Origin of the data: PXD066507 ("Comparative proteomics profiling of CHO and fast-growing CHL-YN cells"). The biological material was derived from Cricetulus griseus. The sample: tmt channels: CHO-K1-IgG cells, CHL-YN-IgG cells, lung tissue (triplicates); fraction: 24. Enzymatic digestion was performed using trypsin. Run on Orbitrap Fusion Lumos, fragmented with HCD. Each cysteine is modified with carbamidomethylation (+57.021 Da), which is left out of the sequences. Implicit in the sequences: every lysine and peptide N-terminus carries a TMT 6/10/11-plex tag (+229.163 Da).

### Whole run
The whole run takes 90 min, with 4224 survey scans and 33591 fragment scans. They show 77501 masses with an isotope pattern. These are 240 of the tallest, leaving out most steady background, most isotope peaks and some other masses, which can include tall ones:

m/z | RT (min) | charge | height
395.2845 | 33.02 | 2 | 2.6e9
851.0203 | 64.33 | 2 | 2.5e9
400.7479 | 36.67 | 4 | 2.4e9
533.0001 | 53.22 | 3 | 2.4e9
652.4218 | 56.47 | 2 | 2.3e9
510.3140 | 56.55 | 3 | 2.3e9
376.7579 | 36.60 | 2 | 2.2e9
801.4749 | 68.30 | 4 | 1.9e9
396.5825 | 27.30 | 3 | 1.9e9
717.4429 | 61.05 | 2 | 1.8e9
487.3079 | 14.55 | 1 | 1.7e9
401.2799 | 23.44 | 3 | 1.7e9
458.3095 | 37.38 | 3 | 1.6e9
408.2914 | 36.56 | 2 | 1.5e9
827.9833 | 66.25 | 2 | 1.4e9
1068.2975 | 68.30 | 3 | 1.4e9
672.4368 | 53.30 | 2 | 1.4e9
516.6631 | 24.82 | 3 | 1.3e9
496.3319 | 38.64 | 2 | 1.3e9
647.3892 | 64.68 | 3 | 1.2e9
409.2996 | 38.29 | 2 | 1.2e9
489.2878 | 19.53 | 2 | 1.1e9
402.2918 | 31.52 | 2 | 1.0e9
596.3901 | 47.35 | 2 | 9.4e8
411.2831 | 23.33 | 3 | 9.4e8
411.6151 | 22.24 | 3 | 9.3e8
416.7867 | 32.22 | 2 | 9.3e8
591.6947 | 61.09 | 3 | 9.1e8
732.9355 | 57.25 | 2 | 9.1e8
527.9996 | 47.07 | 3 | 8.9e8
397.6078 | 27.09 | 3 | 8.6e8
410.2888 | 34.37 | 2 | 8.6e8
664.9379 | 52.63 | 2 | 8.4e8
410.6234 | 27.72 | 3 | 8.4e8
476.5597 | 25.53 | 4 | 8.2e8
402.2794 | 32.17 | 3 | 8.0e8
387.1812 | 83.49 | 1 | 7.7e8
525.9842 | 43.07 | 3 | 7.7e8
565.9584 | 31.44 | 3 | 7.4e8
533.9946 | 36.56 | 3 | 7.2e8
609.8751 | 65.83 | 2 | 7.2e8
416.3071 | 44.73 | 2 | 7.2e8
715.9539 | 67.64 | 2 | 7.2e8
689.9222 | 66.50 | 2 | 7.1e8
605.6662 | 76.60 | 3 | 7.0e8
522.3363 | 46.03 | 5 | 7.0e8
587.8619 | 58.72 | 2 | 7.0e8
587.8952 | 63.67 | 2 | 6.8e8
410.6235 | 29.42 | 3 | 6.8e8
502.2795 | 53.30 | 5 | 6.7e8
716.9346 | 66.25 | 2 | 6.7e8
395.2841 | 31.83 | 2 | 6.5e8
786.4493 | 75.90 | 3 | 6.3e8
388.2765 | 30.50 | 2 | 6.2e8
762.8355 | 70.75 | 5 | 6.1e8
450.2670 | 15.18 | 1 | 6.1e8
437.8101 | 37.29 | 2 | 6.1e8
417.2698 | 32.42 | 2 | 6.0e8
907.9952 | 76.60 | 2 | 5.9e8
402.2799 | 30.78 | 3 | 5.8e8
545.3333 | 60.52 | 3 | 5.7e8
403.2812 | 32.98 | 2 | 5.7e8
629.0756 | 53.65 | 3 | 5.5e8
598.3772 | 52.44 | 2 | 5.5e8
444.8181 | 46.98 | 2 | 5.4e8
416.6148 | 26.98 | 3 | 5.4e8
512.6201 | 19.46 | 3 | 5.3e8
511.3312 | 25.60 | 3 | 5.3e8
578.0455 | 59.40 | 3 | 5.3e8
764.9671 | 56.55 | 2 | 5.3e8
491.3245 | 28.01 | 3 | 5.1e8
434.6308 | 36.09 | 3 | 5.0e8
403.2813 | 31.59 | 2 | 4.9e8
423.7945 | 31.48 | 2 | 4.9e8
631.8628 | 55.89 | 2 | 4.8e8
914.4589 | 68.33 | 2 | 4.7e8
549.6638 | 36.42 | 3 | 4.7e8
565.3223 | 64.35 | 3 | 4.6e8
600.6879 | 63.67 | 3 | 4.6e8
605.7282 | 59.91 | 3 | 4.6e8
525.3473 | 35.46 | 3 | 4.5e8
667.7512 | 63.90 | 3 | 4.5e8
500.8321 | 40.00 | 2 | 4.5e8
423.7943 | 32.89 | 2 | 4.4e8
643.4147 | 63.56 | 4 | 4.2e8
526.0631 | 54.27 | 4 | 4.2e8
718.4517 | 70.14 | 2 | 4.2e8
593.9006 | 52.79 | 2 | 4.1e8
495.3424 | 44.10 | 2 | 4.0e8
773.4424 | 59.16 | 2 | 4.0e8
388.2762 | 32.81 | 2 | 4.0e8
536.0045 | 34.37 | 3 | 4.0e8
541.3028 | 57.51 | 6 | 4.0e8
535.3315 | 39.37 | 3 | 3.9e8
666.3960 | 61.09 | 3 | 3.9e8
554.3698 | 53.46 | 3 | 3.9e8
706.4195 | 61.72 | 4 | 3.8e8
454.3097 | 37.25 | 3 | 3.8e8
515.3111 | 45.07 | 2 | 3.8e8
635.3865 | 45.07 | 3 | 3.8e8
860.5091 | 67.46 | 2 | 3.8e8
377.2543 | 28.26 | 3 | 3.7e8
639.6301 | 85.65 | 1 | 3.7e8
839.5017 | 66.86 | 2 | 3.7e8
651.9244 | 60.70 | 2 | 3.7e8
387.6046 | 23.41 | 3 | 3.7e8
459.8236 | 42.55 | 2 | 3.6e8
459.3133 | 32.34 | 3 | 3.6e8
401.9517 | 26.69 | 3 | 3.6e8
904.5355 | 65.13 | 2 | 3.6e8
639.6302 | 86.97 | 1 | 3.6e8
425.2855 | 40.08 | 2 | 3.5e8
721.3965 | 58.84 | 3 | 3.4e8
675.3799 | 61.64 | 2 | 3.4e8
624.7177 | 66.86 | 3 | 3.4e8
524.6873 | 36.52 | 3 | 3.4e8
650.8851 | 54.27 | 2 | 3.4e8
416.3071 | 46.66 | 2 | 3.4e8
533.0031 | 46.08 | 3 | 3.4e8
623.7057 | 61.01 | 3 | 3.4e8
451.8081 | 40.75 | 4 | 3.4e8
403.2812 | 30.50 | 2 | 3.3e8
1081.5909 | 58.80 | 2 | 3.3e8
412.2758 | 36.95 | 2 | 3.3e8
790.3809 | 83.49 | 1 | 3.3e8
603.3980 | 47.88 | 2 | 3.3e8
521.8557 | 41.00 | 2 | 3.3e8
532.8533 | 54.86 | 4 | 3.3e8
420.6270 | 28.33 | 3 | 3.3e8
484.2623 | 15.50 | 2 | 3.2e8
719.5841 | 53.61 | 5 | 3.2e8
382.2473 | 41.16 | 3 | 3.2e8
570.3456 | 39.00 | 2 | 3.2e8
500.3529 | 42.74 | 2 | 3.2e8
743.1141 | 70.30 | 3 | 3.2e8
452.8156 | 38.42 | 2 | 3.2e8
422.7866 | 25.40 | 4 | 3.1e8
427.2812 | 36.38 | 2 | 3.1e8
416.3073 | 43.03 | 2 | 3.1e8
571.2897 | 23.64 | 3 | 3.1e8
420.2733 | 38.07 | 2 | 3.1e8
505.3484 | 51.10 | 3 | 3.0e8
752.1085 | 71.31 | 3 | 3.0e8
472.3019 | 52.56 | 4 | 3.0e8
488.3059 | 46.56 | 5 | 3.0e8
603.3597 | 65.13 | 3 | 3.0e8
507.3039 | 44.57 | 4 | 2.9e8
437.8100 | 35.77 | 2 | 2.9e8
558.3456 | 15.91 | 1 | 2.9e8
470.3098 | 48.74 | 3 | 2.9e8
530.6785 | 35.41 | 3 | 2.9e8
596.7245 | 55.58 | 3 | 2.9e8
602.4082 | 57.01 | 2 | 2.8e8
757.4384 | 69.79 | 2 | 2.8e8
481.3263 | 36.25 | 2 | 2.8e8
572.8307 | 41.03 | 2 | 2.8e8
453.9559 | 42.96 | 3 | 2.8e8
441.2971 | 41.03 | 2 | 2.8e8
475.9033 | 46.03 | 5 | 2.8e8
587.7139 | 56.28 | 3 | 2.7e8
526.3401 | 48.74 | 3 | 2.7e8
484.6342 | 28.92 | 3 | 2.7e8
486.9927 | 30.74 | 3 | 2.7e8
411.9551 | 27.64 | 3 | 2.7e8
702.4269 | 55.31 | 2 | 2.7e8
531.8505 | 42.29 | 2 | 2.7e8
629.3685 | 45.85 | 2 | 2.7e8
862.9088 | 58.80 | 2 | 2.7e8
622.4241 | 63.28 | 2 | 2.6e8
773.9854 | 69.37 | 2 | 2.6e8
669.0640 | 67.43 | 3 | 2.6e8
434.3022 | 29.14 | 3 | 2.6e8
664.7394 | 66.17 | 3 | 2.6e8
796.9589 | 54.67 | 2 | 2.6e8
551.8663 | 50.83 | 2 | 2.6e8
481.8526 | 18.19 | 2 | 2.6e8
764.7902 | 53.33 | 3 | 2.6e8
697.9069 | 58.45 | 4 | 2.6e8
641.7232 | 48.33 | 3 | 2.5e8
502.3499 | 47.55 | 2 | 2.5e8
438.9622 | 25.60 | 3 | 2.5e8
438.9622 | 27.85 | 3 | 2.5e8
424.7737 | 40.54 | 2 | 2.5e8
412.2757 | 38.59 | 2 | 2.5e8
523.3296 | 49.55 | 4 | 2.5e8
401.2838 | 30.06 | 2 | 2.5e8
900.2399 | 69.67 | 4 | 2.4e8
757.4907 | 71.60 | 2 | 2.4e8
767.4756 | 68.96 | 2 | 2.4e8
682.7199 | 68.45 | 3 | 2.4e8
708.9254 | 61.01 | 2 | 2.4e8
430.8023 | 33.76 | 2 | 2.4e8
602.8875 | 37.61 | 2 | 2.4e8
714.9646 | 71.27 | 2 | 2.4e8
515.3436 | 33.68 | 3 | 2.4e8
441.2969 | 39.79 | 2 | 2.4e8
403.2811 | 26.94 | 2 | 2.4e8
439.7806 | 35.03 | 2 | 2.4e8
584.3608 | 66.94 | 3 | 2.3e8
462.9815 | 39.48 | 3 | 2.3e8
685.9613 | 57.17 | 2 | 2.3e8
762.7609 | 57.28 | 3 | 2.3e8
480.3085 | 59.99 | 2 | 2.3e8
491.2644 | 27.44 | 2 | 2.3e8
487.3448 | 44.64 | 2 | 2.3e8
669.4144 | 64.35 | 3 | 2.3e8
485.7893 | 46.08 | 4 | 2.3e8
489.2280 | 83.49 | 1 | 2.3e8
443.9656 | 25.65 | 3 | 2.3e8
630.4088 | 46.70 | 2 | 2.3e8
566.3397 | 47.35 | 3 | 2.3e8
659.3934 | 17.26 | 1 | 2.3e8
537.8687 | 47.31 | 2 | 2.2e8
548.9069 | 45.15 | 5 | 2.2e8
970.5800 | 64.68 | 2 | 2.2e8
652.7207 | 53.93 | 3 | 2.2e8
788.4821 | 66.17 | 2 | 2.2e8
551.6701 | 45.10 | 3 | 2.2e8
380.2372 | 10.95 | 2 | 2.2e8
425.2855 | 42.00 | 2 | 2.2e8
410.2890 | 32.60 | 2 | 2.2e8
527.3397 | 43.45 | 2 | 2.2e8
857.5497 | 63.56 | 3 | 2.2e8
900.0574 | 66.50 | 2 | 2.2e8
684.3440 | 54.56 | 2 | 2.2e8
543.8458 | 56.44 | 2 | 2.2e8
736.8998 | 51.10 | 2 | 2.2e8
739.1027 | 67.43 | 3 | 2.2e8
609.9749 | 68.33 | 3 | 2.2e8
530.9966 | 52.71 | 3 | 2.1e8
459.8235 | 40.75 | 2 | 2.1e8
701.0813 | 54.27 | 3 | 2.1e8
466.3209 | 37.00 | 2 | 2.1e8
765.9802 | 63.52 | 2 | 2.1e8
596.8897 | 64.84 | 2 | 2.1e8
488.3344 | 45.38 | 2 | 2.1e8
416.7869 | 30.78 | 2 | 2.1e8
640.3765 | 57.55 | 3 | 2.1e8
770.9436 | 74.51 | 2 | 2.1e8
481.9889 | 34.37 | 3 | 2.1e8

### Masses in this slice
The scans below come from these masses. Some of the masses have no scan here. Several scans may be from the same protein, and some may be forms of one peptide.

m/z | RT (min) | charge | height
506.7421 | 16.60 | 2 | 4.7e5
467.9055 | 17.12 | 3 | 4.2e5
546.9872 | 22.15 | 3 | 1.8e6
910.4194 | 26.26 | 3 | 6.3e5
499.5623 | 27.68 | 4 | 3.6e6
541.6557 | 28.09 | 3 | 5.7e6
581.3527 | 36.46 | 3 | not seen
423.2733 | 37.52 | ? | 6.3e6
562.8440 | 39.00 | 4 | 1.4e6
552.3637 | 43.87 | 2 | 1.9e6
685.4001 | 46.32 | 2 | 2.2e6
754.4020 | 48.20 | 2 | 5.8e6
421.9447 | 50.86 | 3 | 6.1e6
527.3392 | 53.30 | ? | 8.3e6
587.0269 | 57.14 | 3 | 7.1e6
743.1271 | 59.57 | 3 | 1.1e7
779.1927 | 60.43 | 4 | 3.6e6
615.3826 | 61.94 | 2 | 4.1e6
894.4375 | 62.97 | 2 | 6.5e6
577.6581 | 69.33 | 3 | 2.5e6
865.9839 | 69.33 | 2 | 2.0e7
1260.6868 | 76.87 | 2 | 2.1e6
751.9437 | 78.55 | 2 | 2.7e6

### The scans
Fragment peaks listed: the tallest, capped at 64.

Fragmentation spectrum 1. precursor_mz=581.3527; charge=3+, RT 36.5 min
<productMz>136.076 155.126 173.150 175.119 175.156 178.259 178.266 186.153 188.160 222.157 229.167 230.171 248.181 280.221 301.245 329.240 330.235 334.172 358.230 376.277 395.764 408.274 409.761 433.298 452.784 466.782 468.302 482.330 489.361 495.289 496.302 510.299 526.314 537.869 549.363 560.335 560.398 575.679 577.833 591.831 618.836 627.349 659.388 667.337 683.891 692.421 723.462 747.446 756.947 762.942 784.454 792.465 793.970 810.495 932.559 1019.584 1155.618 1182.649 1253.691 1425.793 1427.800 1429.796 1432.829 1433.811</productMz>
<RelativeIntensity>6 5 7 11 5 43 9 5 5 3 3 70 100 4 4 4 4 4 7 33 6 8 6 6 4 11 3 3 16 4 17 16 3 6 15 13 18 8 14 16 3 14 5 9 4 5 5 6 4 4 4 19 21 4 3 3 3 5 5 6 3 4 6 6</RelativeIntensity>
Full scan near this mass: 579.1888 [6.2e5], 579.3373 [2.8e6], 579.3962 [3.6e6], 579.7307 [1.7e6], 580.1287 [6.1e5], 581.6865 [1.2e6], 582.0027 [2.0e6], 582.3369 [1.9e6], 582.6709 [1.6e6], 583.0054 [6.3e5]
Putative peptide: KGSSNSYAIK
Confidence: 0.99
Protein: Small ribosomal subunit protein uS7 (Rps5, A0A061HTF9)
Peak labels:
y1: 376.277
y2: 489.361
y3: 560.398
y4: 723.462
y5: 810.495
y9: 1155.618
b4++: 409.761
b5: 932.559
b5++: 466.782
b6: 1019.584
b6++: 510.299
b7: 1182.649
b7++: 591.831
b8: 1253.691
b8++: 627.349
b9++: 683.891
b8-NH3++: 618.836
precursor-NH3+++: 575.679
immonium Y: 136.076
intact tag: 230.171

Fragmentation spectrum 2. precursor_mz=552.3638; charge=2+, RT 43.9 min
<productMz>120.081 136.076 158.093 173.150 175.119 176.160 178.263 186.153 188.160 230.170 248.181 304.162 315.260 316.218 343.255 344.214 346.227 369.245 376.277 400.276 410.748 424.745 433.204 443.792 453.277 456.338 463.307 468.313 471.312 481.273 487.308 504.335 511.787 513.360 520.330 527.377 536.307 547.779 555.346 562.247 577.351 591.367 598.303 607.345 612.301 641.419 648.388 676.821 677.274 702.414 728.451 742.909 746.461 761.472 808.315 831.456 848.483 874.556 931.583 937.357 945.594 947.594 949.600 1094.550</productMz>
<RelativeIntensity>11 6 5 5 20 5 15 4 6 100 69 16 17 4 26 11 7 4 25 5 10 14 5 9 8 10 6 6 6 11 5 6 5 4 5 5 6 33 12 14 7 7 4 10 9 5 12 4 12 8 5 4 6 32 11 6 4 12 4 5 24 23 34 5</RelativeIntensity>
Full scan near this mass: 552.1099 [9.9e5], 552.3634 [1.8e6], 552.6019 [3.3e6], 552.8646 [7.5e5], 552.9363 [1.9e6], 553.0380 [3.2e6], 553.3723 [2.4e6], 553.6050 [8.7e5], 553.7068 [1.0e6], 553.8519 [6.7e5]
Putative peptide: LGLAGSK
Confidence: 0.80
Other contenders: IGIAGSK - 0.15
Protein: Inactive tyrosine-protein kinase PRAG1 (Prag1, A0A9J7J9Y3)
Peak labels under the best match:
y1: 376.277
y2: 463.307
y3: 520.330
y4: 591.367
y6: 761.472
b1: 343.255
b2: 400.276
b3: 513.360
b5: 641.419
b6: 728.451
y5-NH3++: 344.214
a1: 315.260
intact tag: 230.170

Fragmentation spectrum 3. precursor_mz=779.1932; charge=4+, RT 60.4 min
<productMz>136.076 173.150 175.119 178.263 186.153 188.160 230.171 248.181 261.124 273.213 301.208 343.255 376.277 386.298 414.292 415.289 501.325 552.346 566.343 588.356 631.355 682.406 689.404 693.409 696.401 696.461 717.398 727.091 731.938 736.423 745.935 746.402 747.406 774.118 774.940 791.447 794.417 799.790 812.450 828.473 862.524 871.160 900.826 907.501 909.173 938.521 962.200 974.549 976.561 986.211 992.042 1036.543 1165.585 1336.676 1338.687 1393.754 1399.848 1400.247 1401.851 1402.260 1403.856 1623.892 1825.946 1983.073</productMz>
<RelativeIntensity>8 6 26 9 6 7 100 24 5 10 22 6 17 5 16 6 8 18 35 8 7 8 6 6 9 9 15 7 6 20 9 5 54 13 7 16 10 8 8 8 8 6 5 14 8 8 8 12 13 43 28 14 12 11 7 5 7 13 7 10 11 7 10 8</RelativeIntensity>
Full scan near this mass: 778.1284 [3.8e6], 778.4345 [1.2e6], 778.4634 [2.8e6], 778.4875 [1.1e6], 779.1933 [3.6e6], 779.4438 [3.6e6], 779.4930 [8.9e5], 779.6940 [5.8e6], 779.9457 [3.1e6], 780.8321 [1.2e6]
Putative peptide: ALSSEGKPYVTKEELYQNLTR
Confidence: 0.99
Protein: Spectrin alpha chain, non-erythrocytic 1 (Sptan1, A0A8C2QFY8)
Peak labels:
y1: 175.119
y5: 631.355
y6: 794.417
y7: 907.501
y8: 1036.543
y9: 1165.585
y11: 1623.892
y11++: 812.450
y14: 1983.073
y14++: 992.042
y16+++: 799.790
y19+++: 900.826
y20+++: 938.521
b1: 301.208
b2: 414.292
b3: 501.325
b4: 588.356
b5: 717.398
b7++: 566.343
b9++: 696.401
b10++: 745.935
b13+++: 693.409
b14+++: 736.423
b15+++: 774.118
b16+++: 828.473
b17+++: 871.160
b18+++: 909.173
a1: 273.213
a2: 386.298
a5: 689.404
precursor-NH3++++: 774.940
int(PY): 261.124
int(GK): 415.289
immonium Y: 136.076
intact tag: 230.171

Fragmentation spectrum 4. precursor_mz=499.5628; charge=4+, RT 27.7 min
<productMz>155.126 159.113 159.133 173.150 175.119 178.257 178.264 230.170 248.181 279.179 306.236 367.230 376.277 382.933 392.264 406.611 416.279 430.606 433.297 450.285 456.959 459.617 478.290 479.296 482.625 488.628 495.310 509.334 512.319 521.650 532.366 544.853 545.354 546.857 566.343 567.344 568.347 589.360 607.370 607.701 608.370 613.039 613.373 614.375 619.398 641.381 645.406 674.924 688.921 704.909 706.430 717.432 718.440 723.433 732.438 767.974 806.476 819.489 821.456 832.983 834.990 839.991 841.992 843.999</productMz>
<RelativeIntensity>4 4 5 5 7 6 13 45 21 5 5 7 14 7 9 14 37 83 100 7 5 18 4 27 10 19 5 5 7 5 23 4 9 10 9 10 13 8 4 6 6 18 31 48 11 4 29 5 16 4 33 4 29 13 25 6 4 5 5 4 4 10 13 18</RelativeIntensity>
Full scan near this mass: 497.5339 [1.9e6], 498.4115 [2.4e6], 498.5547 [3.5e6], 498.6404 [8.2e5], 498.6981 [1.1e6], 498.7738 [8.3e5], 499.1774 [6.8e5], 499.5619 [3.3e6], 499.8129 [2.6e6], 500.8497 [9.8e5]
Putative peptide: KKTEDSSVGK
Confidence: 0.99
Protein: Zinc finger protein 638 isoform X7 (Znf638, A0A9J7H4C5)
Peak labels:
y1: 376.277
y2: 433.297
y3: 532.366
y4: 619.398
y5: 706.430
y6: 821.456
y9++: 704.909
b4+++: 392.264
b5++: 645.406
b5+++: 430.606
b6++: 688.921
b6+++: 459.617
b7++: 732.438
b7+++: 488.628
b8+++: 521.650
b7-H2O++: 723.433
precursor-NH3++++: 495.310
intact tag: 230.170

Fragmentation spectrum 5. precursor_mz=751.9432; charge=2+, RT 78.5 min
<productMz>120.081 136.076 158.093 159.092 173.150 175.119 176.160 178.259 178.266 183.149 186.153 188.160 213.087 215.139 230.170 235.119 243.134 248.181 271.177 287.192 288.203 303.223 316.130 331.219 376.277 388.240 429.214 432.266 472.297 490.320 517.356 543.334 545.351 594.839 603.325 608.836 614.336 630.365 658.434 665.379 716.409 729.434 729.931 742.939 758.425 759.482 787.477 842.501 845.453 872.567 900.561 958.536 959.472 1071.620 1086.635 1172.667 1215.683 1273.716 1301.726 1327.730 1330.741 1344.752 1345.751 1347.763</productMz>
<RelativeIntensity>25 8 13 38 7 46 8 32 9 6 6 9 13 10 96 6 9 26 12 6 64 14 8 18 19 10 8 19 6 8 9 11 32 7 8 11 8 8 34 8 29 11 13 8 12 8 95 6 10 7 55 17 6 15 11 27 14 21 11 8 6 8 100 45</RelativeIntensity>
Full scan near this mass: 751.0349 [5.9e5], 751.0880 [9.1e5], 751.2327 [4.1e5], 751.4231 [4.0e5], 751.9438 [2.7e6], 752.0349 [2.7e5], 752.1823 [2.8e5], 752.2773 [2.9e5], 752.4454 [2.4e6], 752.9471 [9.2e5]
Putative peptide: TTLLELWELR
Confidence: 0.99
Protein: Spectrin alpha chain, non-erythrocytic 1 (Sptan1, A0A8C2QFY8)
Peak labels:
y1: 175.119
y2: 288.203
y4: 603.325
y5: 716.409
y6: 845.453
y7: 958.536
y8: 1071.620
y9: 1172.667
b1: 331.219
b2: 432.266
b3: 545.351
b4: 658.434
b5: 787.477
b6: 900.561
b7: 1086.635
b8: 1215.683
y1-NH3: 158.093
y2-NH3: 271.177
a1: 303.223
a3: 517.356
a5: 759.482
a6: 872.567
precursor-H2O++: 742.939
int(TL): 215.139
int(LE): 243.134
int(WE): 316.130
int(ELW): 429.214
immonium W: 159.092
intact tag: 230.170

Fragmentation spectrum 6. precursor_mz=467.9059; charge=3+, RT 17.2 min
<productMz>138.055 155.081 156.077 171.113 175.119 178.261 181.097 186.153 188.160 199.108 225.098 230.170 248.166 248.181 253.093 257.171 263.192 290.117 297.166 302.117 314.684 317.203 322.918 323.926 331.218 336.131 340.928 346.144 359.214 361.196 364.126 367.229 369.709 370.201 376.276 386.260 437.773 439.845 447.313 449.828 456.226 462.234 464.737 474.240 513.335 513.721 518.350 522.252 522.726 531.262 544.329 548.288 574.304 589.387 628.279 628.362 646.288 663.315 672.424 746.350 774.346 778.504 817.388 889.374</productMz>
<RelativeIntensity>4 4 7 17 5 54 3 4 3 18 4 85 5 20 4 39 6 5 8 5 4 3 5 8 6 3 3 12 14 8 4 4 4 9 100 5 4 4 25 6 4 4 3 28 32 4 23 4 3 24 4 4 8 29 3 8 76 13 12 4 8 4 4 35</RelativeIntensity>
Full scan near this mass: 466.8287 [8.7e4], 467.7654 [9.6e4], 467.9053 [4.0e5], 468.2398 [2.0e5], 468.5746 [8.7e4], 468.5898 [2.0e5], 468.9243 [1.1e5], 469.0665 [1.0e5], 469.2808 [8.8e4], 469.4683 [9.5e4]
Putative peptide: EDGDQDHK
Confidence: 0.99
Protein: SPG11, spatacsin vesicle trafficking associated (Spg11, A0A8C2M017)
Peak labels:
y1: 376.276
y2: 513.335
y2++: 257.171
y3: 628.362
y3++: 314.684
y6++: 464.737
y7++: 522.252
b1: 359.214
b2: 474.240
b3: 531.262
b4: 646.288
b5: 774.346
b6: 889.374
b7++: 513.721
y4-H2O++: 369.709
y4-NH3++: 370.201
b2-H2O: 456.226
b4-H2O: 628.279
a1: 331.218
a5: 746.350
precursor-NH3+++: 462.234
int(DH-CO): 225.098
int(DH): 253.093
intact tag: 230.170

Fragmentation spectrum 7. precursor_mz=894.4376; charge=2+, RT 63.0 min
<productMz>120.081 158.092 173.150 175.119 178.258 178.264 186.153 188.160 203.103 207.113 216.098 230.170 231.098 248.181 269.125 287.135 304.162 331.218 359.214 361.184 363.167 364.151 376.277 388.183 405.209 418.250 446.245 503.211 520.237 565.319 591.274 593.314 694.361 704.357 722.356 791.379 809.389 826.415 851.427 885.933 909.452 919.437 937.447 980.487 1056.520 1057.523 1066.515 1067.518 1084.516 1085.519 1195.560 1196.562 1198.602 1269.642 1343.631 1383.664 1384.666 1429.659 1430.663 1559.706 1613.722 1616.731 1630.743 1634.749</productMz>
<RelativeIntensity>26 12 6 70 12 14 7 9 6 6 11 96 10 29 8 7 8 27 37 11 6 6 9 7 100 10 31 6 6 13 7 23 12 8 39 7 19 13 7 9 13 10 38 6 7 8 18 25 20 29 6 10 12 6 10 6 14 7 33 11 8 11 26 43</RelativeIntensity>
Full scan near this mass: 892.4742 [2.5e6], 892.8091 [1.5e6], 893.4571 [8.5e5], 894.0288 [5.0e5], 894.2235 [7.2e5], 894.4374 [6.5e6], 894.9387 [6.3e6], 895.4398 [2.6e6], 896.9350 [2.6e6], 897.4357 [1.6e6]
Putative peptide: ESFESQFLADTER
Confidence: 0.99
Protein: Cullin-1 (Cul1, G3GXG0)
Peak labels:
y1: 175.119
y2: 304.162
y3: 405.209
y4: 520.237
y5: 591.274
y6: 704.357
y7: 851.427
y9: 1066.515
y10: 1195.560
y12: 1429.659
b1: 359.214
b2: 446.245
b3: 593.314
b4: 722.356
b5: 809.389
b6: 937.447
b7: 1084.516
b10: 1383.664
y1-NH3: 158.092
y2-NH3: 287.135
y3-NH3: 388.183
y4-NH3: 503.211
b5-H2O: 791.379
b6-H2O: 919.437
a1: 331.218
a2: 418.250
a3: 565.319
a4: 694.361
a6: 909.452
a7: 1056.520
int(TE-CO): 203.103
int(SQ): 216.098
int(TE): 231.098
int(SQF): 363.167
int(SFE): 364.151
immonium F: 120.081
intact tag: 230.170
a7 isotope: 1057.523

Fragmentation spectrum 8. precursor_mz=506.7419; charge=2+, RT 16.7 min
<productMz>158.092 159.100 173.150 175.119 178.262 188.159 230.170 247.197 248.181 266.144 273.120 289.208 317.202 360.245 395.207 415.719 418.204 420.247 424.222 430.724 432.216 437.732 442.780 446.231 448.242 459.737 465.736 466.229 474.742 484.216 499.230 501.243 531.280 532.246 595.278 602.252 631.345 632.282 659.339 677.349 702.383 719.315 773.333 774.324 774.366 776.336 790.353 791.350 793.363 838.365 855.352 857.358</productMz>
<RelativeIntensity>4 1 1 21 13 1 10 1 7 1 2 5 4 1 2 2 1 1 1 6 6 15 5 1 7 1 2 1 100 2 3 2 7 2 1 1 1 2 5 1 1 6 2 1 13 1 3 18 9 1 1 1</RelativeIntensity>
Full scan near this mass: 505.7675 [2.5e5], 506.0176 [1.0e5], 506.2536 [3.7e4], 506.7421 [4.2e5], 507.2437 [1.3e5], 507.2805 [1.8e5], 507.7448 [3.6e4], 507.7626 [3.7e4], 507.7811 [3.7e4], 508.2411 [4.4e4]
Putative peptide: M[+15.9949]AM[+15.9949]DAGR
Confidence: 0.90
Protein: Myelin transcription factor 1-like protein isoform X1 (Myt1l, A0A9J7H3T0)
Peak labels:
y1: 175.119
y4: 418.204
b2: 448.242
b3: 595.278
b6: 838.365
y1-NH3: 158.092
y5-CH4SO: 501.243
b3-CH4SO: 531.280
b6-CH4SO: 774.366
a2: 420.247
precursor-CH4SO++: 474.742
intact tag: 230.170

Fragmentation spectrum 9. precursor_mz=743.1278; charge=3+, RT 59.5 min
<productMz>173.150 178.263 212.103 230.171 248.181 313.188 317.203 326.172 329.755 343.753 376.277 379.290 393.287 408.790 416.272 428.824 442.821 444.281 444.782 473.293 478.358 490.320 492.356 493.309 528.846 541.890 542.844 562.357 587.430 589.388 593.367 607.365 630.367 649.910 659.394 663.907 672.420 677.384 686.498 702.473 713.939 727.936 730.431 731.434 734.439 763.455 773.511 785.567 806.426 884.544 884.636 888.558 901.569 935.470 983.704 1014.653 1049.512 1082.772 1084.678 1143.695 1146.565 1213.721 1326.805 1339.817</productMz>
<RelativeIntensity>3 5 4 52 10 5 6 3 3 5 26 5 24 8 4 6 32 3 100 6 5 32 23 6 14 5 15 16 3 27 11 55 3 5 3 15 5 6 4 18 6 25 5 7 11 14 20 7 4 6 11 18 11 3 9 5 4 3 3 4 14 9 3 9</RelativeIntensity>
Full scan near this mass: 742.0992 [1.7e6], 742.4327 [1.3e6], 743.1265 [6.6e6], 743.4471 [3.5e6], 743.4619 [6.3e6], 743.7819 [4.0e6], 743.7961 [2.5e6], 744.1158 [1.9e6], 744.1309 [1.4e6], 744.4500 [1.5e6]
Putative peptide: SVKDPVEIQALVNK
Confidence: 0.99
Protein: Complex 1 LYR protein containing protein (Lyrm4, A0A061I9L9)
Peak labels:
y1: 376.277
y2: 490.320
y3: 589.388
y4: 702.473
y5: 773.511
y6: 901.569
y7: 1014.653
y8: 1143.695
y10: 1339.817
b1: 317.203
b2: 416.272
b4: 888.558
b4++: 444.782
b5++: 493.309
b6: 1084.678
b6++: 542.844
b7: 1213.721
b7++: 607.365
b8: 1326.805
b8++: 663.907
b9++: 727.936
b10++: 763.455
y2-NH3: 473.293
y6-NH3: 884.544
int(IQA): 313.188
int(PVE): 326.172
intact tag: 230.171

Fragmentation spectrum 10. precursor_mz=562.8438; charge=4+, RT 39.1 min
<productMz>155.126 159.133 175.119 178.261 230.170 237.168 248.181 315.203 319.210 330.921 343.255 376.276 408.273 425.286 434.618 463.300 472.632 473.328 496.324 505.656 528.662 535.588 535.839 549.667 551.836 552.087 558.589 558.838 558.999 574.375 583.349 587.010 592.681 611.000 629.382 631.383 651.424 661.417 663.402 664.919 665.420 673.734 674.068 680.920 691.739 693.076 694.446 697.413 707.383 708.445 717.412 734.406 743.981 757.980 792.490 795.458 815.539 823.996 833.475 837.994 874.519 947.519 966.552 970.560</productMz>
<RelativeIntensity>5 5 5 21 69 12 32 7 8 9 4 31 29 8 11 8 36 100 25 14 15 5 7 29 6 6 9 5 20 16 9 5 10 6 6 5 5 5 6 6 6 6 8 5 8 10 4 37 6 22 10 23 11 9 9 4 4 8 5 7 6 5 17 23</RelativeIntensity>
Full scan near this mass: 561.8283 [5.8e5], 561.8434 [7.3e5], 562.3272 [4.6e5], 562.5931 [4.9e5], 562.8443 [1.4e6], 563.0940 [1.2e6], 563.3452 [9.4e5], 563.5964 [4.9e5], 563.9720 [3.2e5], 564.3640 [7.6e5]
Putative peptide: LKDKENVCTPK
Confidence: 0.99
Protein: Maternal embryonic leucine zipper kinase (Melk, A0A9J7FKM1)
Peak labels:
y1: 376.276
y2: 473.328
y2++: 237.168
y3: 574.375
y4: 734.406
y5: 833.475
y6: 947.519
y8++: 717.412
b1: 343.255
b3: 815.539
b3++: 408.273
b5++: 651.424
b5+++: 434.618
b6++: 708.445
b6+++: 472.632
b7++: 757.980
b7+++: 505.656
b8++: 837.994
b8+++: 558.999
b9+++: 592.681
precursor-NH3++++: 558.589
intact tag: 230.170
precursor-NH3++++ isotope: 558.838

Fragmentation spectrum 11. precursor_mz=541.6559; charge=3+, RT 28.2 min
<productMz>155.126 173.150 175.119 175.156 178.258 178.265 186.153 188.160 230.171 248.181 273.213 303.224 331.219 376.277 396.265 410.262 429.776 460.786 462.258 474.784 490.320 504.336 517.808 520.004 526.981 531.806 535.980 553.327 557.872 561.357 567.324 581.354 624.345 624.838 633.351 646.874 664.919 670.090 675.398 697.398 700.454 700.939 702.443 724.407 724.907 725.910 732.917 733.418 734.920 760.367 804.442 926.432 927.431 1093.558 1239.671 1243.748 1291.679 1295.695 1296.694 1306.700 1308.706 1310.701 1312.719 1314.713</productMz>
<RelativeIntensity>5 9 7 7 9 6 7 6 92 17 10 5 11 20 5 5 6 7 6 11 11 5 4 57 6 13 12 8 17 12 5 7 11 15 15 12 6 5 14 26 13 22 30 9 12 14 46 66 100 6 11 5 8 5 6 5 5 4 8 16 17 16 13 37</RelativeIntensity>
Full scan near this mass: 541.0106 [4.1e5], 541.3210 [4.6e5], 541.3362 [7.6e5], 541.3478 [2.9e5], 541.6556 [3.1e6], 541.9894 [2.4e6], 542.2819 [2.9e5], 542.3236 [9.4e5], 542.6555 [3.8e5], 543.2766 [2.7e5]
Putative peptide: TMKENANK
Confidence: 0.99
Protein: S-methyl-5'-thioadenosine phosphorylase (Mtap, A0A8C2MQT0)
Peak labels:
y1: 376.277
y2: 490.320
y3: 561.357
y4: 675.398
y5: 804.442
y6++: 581.354
y7++: 646.874
b1: 331.219
b2: 462.258
b3++: 410.262
b4++: 474.784
b5++: 531.806
b6++: 567.324
b7++: 624.345
a1: 303.224
precursor-NH3+++: 535.980
intact tag: 230.171

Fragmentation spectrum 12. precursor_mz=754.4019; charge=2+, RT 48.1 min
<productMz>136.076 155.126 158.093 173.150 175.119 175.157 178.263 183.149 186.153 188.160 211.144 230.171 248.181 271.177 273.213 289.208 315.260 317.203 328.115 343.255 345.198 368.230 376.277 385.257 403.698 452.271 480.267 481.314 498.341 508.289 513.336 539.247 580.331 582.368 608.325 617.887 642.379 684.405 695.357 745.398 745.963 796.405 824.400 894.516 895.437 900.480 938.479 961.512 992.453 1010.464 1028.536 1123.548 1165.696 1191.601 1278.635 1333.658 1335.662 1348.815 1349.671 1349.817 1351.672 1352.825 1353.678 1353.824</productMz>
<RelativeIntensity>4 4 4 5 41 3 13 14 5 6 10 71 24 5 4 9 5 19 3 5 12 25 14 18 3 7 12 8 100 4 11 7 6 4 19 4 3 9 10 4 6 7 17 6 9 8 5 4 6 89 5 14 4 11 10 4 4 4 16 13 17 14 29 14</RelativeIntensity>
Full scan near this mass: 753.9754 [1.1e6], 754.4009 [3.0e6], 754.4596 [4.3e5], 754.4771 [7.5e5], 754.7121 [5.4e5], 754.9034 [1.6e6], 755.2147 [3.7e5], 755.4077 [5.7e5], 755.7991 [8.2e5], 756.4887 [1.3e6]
Putative peptide: SYQSEADLPIR
Confidence: 0.99
Protein: Zinc finger protein 638 isoform X7 (Znf638, A0A9J7H4C5)
Peak labels:
y1: 175.119
y3: 385.257
y4: 498.341
y6: 684.405
y8: 900.480
y9: 1028.536
y10: 1191.601
b1: 317.203
b2: 480.267
b3: 608.325
b4: 695.357
b5: 824.400
b6: 895.437
b7: 1010.464
b8: 1123.548
y1-NH3: 158.093
y2-NH3: 271.177
y3-NH3: 368.230
y4-NH3: 481.314
b7-H2O: 992.453
a1: 289.208
a2: 452.271
a3: 580.331
a5: 796.405
precursor-H2O++: 745.398
int(LP-CO): 183.149
int(LP): 211.144
immonium Y: 136.076
intact tag: 230.171

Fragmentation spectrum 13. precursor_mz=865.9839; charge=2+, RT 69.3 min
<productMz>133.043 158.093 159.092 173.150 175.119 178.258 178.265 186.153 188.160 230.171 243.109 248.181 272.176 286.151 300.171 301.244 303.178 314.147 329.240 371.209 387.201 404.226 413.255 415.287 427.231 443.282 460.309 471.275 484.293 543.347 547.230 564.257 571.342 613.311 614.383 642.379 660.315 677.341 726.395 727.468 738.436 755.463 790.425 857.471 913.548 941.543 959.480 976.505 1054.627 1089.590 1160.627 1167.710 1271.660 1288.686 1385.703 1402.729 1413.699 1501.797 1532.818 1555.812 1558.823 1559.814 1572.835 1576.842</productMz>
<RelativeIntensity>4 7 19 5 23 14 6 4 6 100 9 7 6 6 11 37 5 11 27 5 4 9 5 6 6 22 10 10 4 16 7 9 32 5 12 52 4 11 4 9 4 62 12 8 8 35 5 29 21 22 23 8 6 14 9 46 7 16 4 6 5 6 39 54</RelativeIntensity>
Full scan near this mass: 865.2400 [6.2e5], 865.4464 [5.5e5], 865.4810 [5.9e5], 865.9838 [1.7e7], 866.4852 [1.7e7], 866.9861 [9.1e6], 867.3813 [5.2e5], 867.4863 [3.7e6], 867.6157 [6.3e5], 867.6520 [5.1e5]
Putative peptide: VNQAIWLLCTGAR
Confidence: 0.99
Protein: Small ribosomal subunit protein uS7 (Rps5, A0A061HTF9)
Peak labels:
y1: 175.119
y3: 303.178
y4: 404.226
y5: 564.257
y6: 677.341
y7: 790.425
y8: 976.505
y9: 1089.590
y10: 1160.627
y11: 1288.686
y12: 1402.729
b1: 329.240
b2: 443.282
b3: 571.342
b4: 642.379
b5: 755.463
b6: 941.543
b7: 1054.627
b8: 1167.710
y1-NH3: 158.093
y3-NH3: 286.151
y4-NH3: 387.201
y5-NH3: 547.230
y6-NH3: 660.315
y8-NH3: 959.480
y11-NH3: 1271.660
y12-NH3: 1385.703
b5-NH3: 738.436
a1: 301.244
a2: 415.287
a3: 543.347
a4: 614.383
a5: 727.468
a6: 913.548
precursor-NH3++: 857.471
int(NQ): 243.109
int(IW-CO): 272.176
int(IW): 300.171
int(NQA): 314.147
int(AIW): 371.209
int(IWL): 413.255
int(NQAI): 427.231
int(AIWL): 484.293
immonium C(cam): 133.043
immonium W: 159.092
intact tag: 230.171

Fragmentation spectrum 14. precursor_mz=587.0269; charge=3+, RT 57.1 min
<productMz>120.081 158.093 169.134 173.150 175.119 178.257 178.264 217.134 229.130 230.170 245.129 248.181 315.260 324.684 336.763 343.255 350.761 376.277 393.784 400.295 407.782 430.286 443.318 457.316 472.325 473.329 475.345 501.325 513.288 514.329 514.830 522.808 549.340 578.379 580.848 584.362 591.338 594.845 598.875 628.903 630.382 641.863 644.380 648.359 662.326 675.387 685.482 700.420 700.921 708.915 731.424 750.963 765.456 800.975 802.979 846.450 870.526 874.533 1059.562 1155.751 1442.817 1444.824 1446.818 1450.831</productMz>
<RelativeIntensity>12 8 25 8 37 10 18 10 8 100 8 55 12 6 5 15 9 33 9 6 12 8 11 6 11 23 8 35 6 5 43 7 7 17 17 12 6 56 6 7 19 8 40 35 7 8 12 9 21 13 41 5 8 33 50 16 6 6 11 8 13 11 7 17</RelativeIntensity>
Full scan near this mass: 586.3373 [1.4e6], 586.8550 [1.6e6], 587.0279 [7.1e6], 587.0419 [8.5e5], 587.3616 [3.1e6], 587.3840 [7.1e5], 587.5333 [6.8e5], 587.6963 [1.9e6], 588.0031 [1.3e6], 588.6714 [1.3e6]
Putative peptide: IKNVDCVLLAR
Confidence: 0.99
Protein: S-methyl-5'-thioadenosine phosphorylase (Mtap, A0A8C2MQT0)
Peak labels:
y1: 175.119
y4: 472.325
y6: 731.424
y7: 846.450
y9: 1059.562
y10++: 708.915
b1: 343.255
b2++: 350.761
b3++: 407.782
b4++: 457.316
b5++: 514.830
b6++: 594.845
b7++: 644.380
b8++: 700.921
y1-NH3: 158.093
y2-NH3: 229.130
a1: 315.260
intact tag: 230.170

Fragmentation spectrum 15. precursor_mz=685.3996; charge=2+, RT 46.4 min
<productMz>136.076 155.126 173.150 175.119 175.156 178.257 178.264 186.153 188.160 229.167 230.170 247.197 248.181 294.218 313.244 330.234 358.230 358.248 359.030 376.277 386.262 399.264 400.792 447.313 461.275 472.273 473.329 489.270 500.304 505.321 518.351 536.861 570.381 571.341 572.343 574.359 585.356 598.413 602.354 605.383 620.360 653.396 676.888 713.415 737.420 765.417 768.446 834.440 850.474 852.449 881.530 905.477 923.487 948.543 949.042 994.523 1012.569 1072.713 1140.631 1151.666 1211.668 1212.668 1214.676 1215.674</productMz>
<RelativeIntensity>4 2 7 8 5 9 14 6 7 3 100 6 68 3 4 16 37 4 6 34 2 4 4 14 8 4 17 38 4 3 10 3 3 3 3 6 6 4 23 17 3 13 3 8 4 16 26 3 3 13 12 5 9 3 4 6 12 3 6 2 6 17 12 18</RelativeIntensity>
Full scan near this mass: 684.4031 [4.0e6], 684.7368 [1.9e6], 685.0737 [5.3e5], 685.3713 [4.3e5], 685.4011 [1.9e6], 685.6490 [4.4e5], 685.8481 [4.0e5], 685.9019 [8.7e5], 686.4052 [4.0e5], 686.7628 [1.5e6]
Putative peptide: QMIYSAAK
Confidence: 0.99
Protein: Protein PRRC1 (Prrc1, A0A3L7I6J0)
Peak labels:
y1: 376.277
y2: 447.313
y3: 518.351
y4: 605.383
y5: 768.446
y6: 881.530
y7: 1012.569
b1: 358.230
b2: 489.270
b3: 602.354
b4: 765.417
b5: 852.449
b6: 923.487
b7: 994.523
b5-H2O: 834.440
b6-H2O: 905.477
a1: 330.234
a2: 461.275
a3: 574.359
a4: 737.420
precursor-NH3++: 676.888
immonium Y: 136.076
intact tag: 230.170

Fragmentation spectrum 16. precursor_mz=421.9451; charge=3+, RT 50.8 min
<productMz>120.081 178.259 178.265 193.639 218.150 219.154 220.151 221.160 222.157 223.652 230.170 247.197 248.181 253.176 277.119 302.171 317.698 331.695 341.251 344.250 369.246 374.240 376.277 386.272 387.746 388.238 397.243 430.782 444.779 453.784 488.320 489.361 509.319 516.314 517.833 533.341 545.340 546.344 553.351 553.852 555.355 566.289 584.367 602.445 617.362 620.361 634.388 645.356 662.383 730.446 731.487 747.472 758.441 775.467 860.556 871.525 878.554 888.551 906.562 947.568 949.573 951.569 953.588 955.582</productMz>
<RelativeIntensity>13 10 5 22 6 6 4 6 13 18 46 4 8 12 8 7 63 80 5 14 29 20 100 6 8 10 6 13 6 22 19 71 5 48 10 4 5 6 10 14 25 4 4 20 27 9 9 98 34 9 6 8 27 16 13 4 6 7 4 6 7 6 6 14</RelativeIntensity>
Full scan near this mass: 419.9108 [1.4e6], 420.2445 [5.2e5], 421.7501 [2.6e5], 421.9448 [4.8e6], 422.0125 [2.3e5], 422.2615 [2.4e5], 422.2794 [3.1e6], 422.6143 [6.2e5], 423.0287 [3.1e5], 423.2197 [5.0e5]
Putative peptide: not identified

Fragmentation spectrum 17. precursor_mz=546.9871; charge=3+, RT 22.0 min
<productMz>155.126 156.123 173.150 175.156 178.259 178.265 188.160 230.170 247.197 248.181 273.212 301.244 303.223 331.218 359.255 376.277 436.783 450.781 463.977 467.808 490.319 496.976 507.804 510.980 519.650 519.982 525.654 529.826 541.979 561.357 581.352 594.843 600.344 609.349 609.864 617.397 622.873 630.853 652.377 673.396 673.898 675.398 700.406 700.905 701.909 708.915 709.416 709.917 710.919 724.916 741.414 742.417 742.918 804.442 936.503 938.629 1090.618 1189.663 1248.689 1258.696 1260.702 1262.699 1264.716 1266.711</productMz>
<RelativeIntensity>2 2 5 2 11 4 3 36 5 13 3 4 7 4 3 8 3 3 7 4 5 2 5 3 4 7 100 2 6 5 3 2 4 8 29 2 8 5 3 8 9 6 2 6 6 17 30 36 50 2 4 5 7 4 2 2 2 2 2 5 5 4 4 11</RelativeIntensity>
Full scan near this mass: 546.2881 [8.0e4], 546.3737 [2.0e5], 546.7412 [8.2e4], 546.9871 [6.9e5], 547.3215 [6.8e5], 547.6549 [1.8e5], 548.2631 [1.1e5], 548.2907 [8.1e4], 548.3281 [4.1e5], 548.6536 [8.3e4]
Against scan 11, the neutral mass is about 15.99 Da heavier. The peaks in common include scan 11's b1, y1, y2, y3, y4, y5 and y6++.
Putative peptide: TM[+15.9949]KENANK
Confidence: 0.90
Protein: S-methyl-5'-thioadenosine phosphorylase (Mtap, A0A8C2MQT0)
Peak labels:
y1: 376.277
y2: 490.319
y3: 561.357
y4: 675.398
y5: 804.442
y6++: 581.352
b1: 331.218
a1: 303.223
precursor-CH4SO+++: 525.654
intact tag: 230.170

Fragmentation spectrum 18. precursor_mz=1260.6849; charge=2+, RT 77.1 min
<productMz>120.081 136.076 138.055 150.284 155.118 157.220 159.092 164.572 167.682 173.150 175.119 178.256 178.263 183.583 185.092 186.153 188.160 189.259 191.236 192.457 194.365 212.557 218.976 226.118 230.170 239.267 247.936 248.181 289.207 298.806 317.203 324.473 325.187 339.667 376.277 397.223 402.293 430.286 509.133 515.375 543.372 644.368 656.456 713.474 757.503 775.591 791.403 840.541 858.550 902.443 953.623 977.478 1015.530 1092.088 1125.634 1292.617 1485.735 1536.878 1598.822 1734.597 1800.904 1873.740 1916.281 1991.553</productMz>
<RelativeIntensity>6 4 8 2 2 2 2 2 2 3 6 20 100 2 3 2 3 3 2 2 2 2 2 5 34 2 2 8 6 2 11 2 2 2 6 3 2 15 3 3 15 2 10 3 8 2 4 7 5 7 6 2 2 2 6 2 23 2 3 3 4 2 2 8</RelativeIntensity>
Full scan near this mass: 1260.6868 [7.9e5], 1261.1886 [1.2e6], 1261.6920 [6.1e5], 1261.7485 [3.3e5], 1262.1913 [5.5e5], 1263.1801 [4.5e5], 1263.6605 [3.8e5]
Putative peptide: SLLLTTIPQIGSM[+15.9949]EWSETLR
Confidence: 0.90
Protein: S-methyl-5'-thioadenosine phosphorylase (Mtap, A0A8C2MQT0)
Peak labels:
y1: 175.119
y6: 791.403
b1: 317.203
b2: 430.286
b3: 543.372
b4: 656.456
b5: 757.503
b6: 858.550
y7-H2O: 902.443
y13-CH4SO: 1485.735
y14-CH4SO: 1598.822
y16-CH4SO: 1800.904
b6-H2O: 840.541
b7-H2O: 953.623
a1: 289.207
a2: 402.293
a3: 515.375
immonium W: 159.092
intact tag: 230.170

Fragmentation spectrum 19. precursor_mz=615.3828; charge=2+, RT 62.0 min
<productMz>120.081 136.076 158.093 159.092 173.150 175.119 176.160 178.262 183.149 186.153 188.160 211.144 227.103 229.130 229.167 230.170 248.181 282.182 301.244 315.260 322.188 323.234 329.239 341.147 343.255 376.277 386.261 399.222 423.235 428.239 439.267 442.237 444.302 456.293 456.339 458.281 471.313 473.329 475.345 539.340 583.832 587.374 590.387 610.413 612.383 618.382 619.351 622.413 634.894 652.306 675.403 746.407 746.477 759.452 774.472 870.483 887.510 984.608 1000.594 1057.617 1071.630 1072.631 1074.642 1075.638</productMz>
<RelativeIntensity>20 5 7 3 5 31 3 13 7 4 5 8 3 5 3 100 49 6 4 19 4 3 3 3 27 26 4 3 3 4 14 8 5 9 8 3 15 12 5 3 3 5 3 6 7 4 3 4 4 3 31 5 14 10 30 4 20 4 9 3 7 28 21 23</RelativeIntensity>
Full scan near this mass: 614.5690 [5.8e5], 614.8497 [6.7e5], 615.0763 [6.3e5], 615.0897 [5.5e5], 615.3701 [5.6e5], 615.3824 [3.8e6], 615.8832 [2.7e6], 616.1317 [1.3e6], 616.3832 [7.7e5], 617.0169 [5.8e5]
Putative peptide: IQFGVPLAR
Confidence: 0.99
Protein: Glutaryl-CoA dehydrogenase, mitochondrial (A0A8C2M4Z8)
Peak labels:
y1: 175.119
y4: 456.293
y6: 612.383
y7: 759.452
y8: 887.510
b1: 343.255
b2: 471.313
b3: 618.382
b4: 675.403
b5: 774.472
b7: 984.608
y1-NH3: 158.093
y2-NH3: 229.130
y4-NH3: 439.267
y8-NH3: 870.483
a1: 315.260
a3: 590.387
a5: 746.477
int(PLA): 282.182
immonium F: 120.081
intact tag: 230.170

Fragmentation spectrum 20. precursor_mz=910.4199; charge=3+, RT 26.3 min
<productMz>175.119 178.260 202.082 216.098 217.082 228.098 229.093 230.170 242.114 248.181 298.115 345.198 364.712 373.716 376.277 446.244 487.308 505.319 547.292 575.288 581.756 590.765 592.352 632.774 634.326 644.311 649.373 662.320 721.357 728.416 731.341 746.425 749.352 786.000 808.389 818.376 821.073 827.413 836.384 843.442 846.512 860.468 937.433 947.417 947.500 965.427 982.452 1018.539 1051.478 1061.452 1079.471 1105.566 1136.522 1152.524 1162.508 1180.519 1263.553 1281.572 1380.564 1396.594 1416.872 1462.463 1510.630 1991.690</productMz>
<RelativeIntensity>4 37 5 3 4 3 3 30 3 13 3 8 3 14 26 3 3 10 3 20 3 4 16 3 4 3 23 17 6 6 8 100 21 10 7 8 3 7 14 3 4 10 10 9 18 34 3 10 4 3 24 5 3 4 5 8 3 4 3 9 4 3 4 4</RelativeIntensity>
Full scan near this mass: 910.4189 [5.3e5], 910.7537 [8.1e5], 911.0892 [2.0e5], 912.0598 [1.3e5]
Putative peptide: DTESSSENTTDNNSASNPGSEK
Confidence: 0.99
Protein: Trinucleotide repeat-containing gene 6B protein isoform X1 (Tnrc6b, A0A9J7FHZ6)
Peak labels:
y1: 376.277
y2: 505.319
y3: 592.352
y4: 649.373
y5: 746.425
y5++: 373.716
y6: 860.468
y7: 947.500
y8: 1018.539
y9: 1105.566
b1: 345.198
b2: 446.244
b3: 575.288
b4: 662.320
b5: 749.352
b6: 836.384
b7: 965.427
b8: 1079.471
b9: 1180.519
b10: 1281.572
b11: 1396.594
b12: 1510.630
y2-H2O: 487.308
y5-H2O: 728.416
y5-H2O++: 364.712
y6-NH3: 843.442
b4-H2O: 644.311
b5-H2O: 731.341
b6-H2O: 818.376
b8-H2O: 1061.452
b9-H2O: 1162.508
b10-H2O: 1263.553
a3: 547.292
a4: 634.326
a5: 721.357
a6: 808.389
a7: 937.433
a8: 1051.478
a9: 1152.524
int(NS): 202.082
int(NT): 216.098
int(ES): 217.082
int(NN): 229.093
int(PGS): 242.114
intact tag: 230.170

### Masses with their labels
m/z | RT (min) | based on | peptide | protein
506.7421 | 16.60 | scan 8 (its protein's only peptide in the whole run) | M[+15.9949]AM[+15.9949]DAGR | Myt1l (rests on one peptide)
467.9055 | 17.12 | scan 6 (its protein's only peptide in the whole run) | EDGDQDHK | Spg11 (rests on one peptide)
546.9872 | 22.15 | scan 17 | TM[+15.9949]KENANK | Mtap
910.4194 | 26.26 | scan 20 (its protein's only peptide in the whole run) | DTESSSENTTDNNSASNPGSEK | Tnrc6b (rests on one peptide)
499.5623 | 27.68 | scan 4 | KKTEDSSVGK | Znf638
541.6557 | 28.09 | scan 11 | TMKENANK | Mtap
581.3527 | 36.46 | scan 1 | KGSSNSYAIK | Rps5
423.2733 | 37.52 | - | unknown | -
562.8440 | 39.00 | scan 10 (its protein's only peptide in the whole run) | LKDKENVCTPK | Melk (rests on one peptide)
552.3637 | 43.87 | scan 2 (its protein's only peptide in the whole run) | LGLAGSK (I or L uncertain) | Prag1 (rests on one peptide)
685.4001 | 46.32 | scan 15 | QMIYSAAK | Prrc1
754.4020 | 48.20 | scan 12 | SYQSEADLPIR | Znf638
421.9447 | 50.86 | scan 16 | unknown | -
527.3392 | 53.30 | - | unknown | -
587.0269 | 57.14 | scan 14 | IKNVDCVLLAR | Mtap
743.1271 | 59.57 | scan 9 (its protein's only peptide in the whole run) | SVKDPVEIQALVNK | Lyrm4 (rests on one peptide)
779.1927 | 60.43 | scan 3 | ALSSEGKPYVTKEELYQNLTR | Sptan1
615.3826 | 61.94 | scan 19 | IQFGVPLAR | Glutaryl-CoA dehydrogenase, mitochondrial (A0A8C2M4Z8)
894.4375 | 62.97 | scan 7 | ESFESQFLADTER | Cul1
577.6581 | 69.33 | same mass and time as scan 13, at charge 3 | VNQAIWLLCTGAR | Rps5
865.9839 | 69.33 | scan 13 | VNQAIWLLCTGAR | Rps5
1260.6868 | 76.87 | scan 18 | SLLLTTIPQIGSM[+15.9949]EWSETLR | Mtap
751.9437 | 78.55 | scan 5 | TTLLELWELR | Sptan1

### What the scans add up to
- Scans 1 and 13: 2 peptides of Small ribosomal subunit protein uS7 (Rps5, A0A061HTF9). These scans cover residues 147-159 and 182-191 of its 204 residues.
- Scans 3 and 5: 2 peptides of Spectrin alpha chain, non-erythrocytic 1 (Sptan1, A0A8C2QFY8). These scans cover residues 450-459 and 2441-2461 of its 2498 residues.
- Scans 4 and 12: 2 peptides of Zinc finger protein 638 isoform X7 (Znf638, A0A9J7H4C5). These scans cover residues 370-380 and 1876-1885 of its 1954 residues.
- Scans 11, 14, 17 and 18: 3 peptides of S-methyl-5'-thioadenosine phosphorylase (Mtap, A0A8C2MQT0). These scans cover residues 50-60, 239-246 and 249-268 of its 283 residues.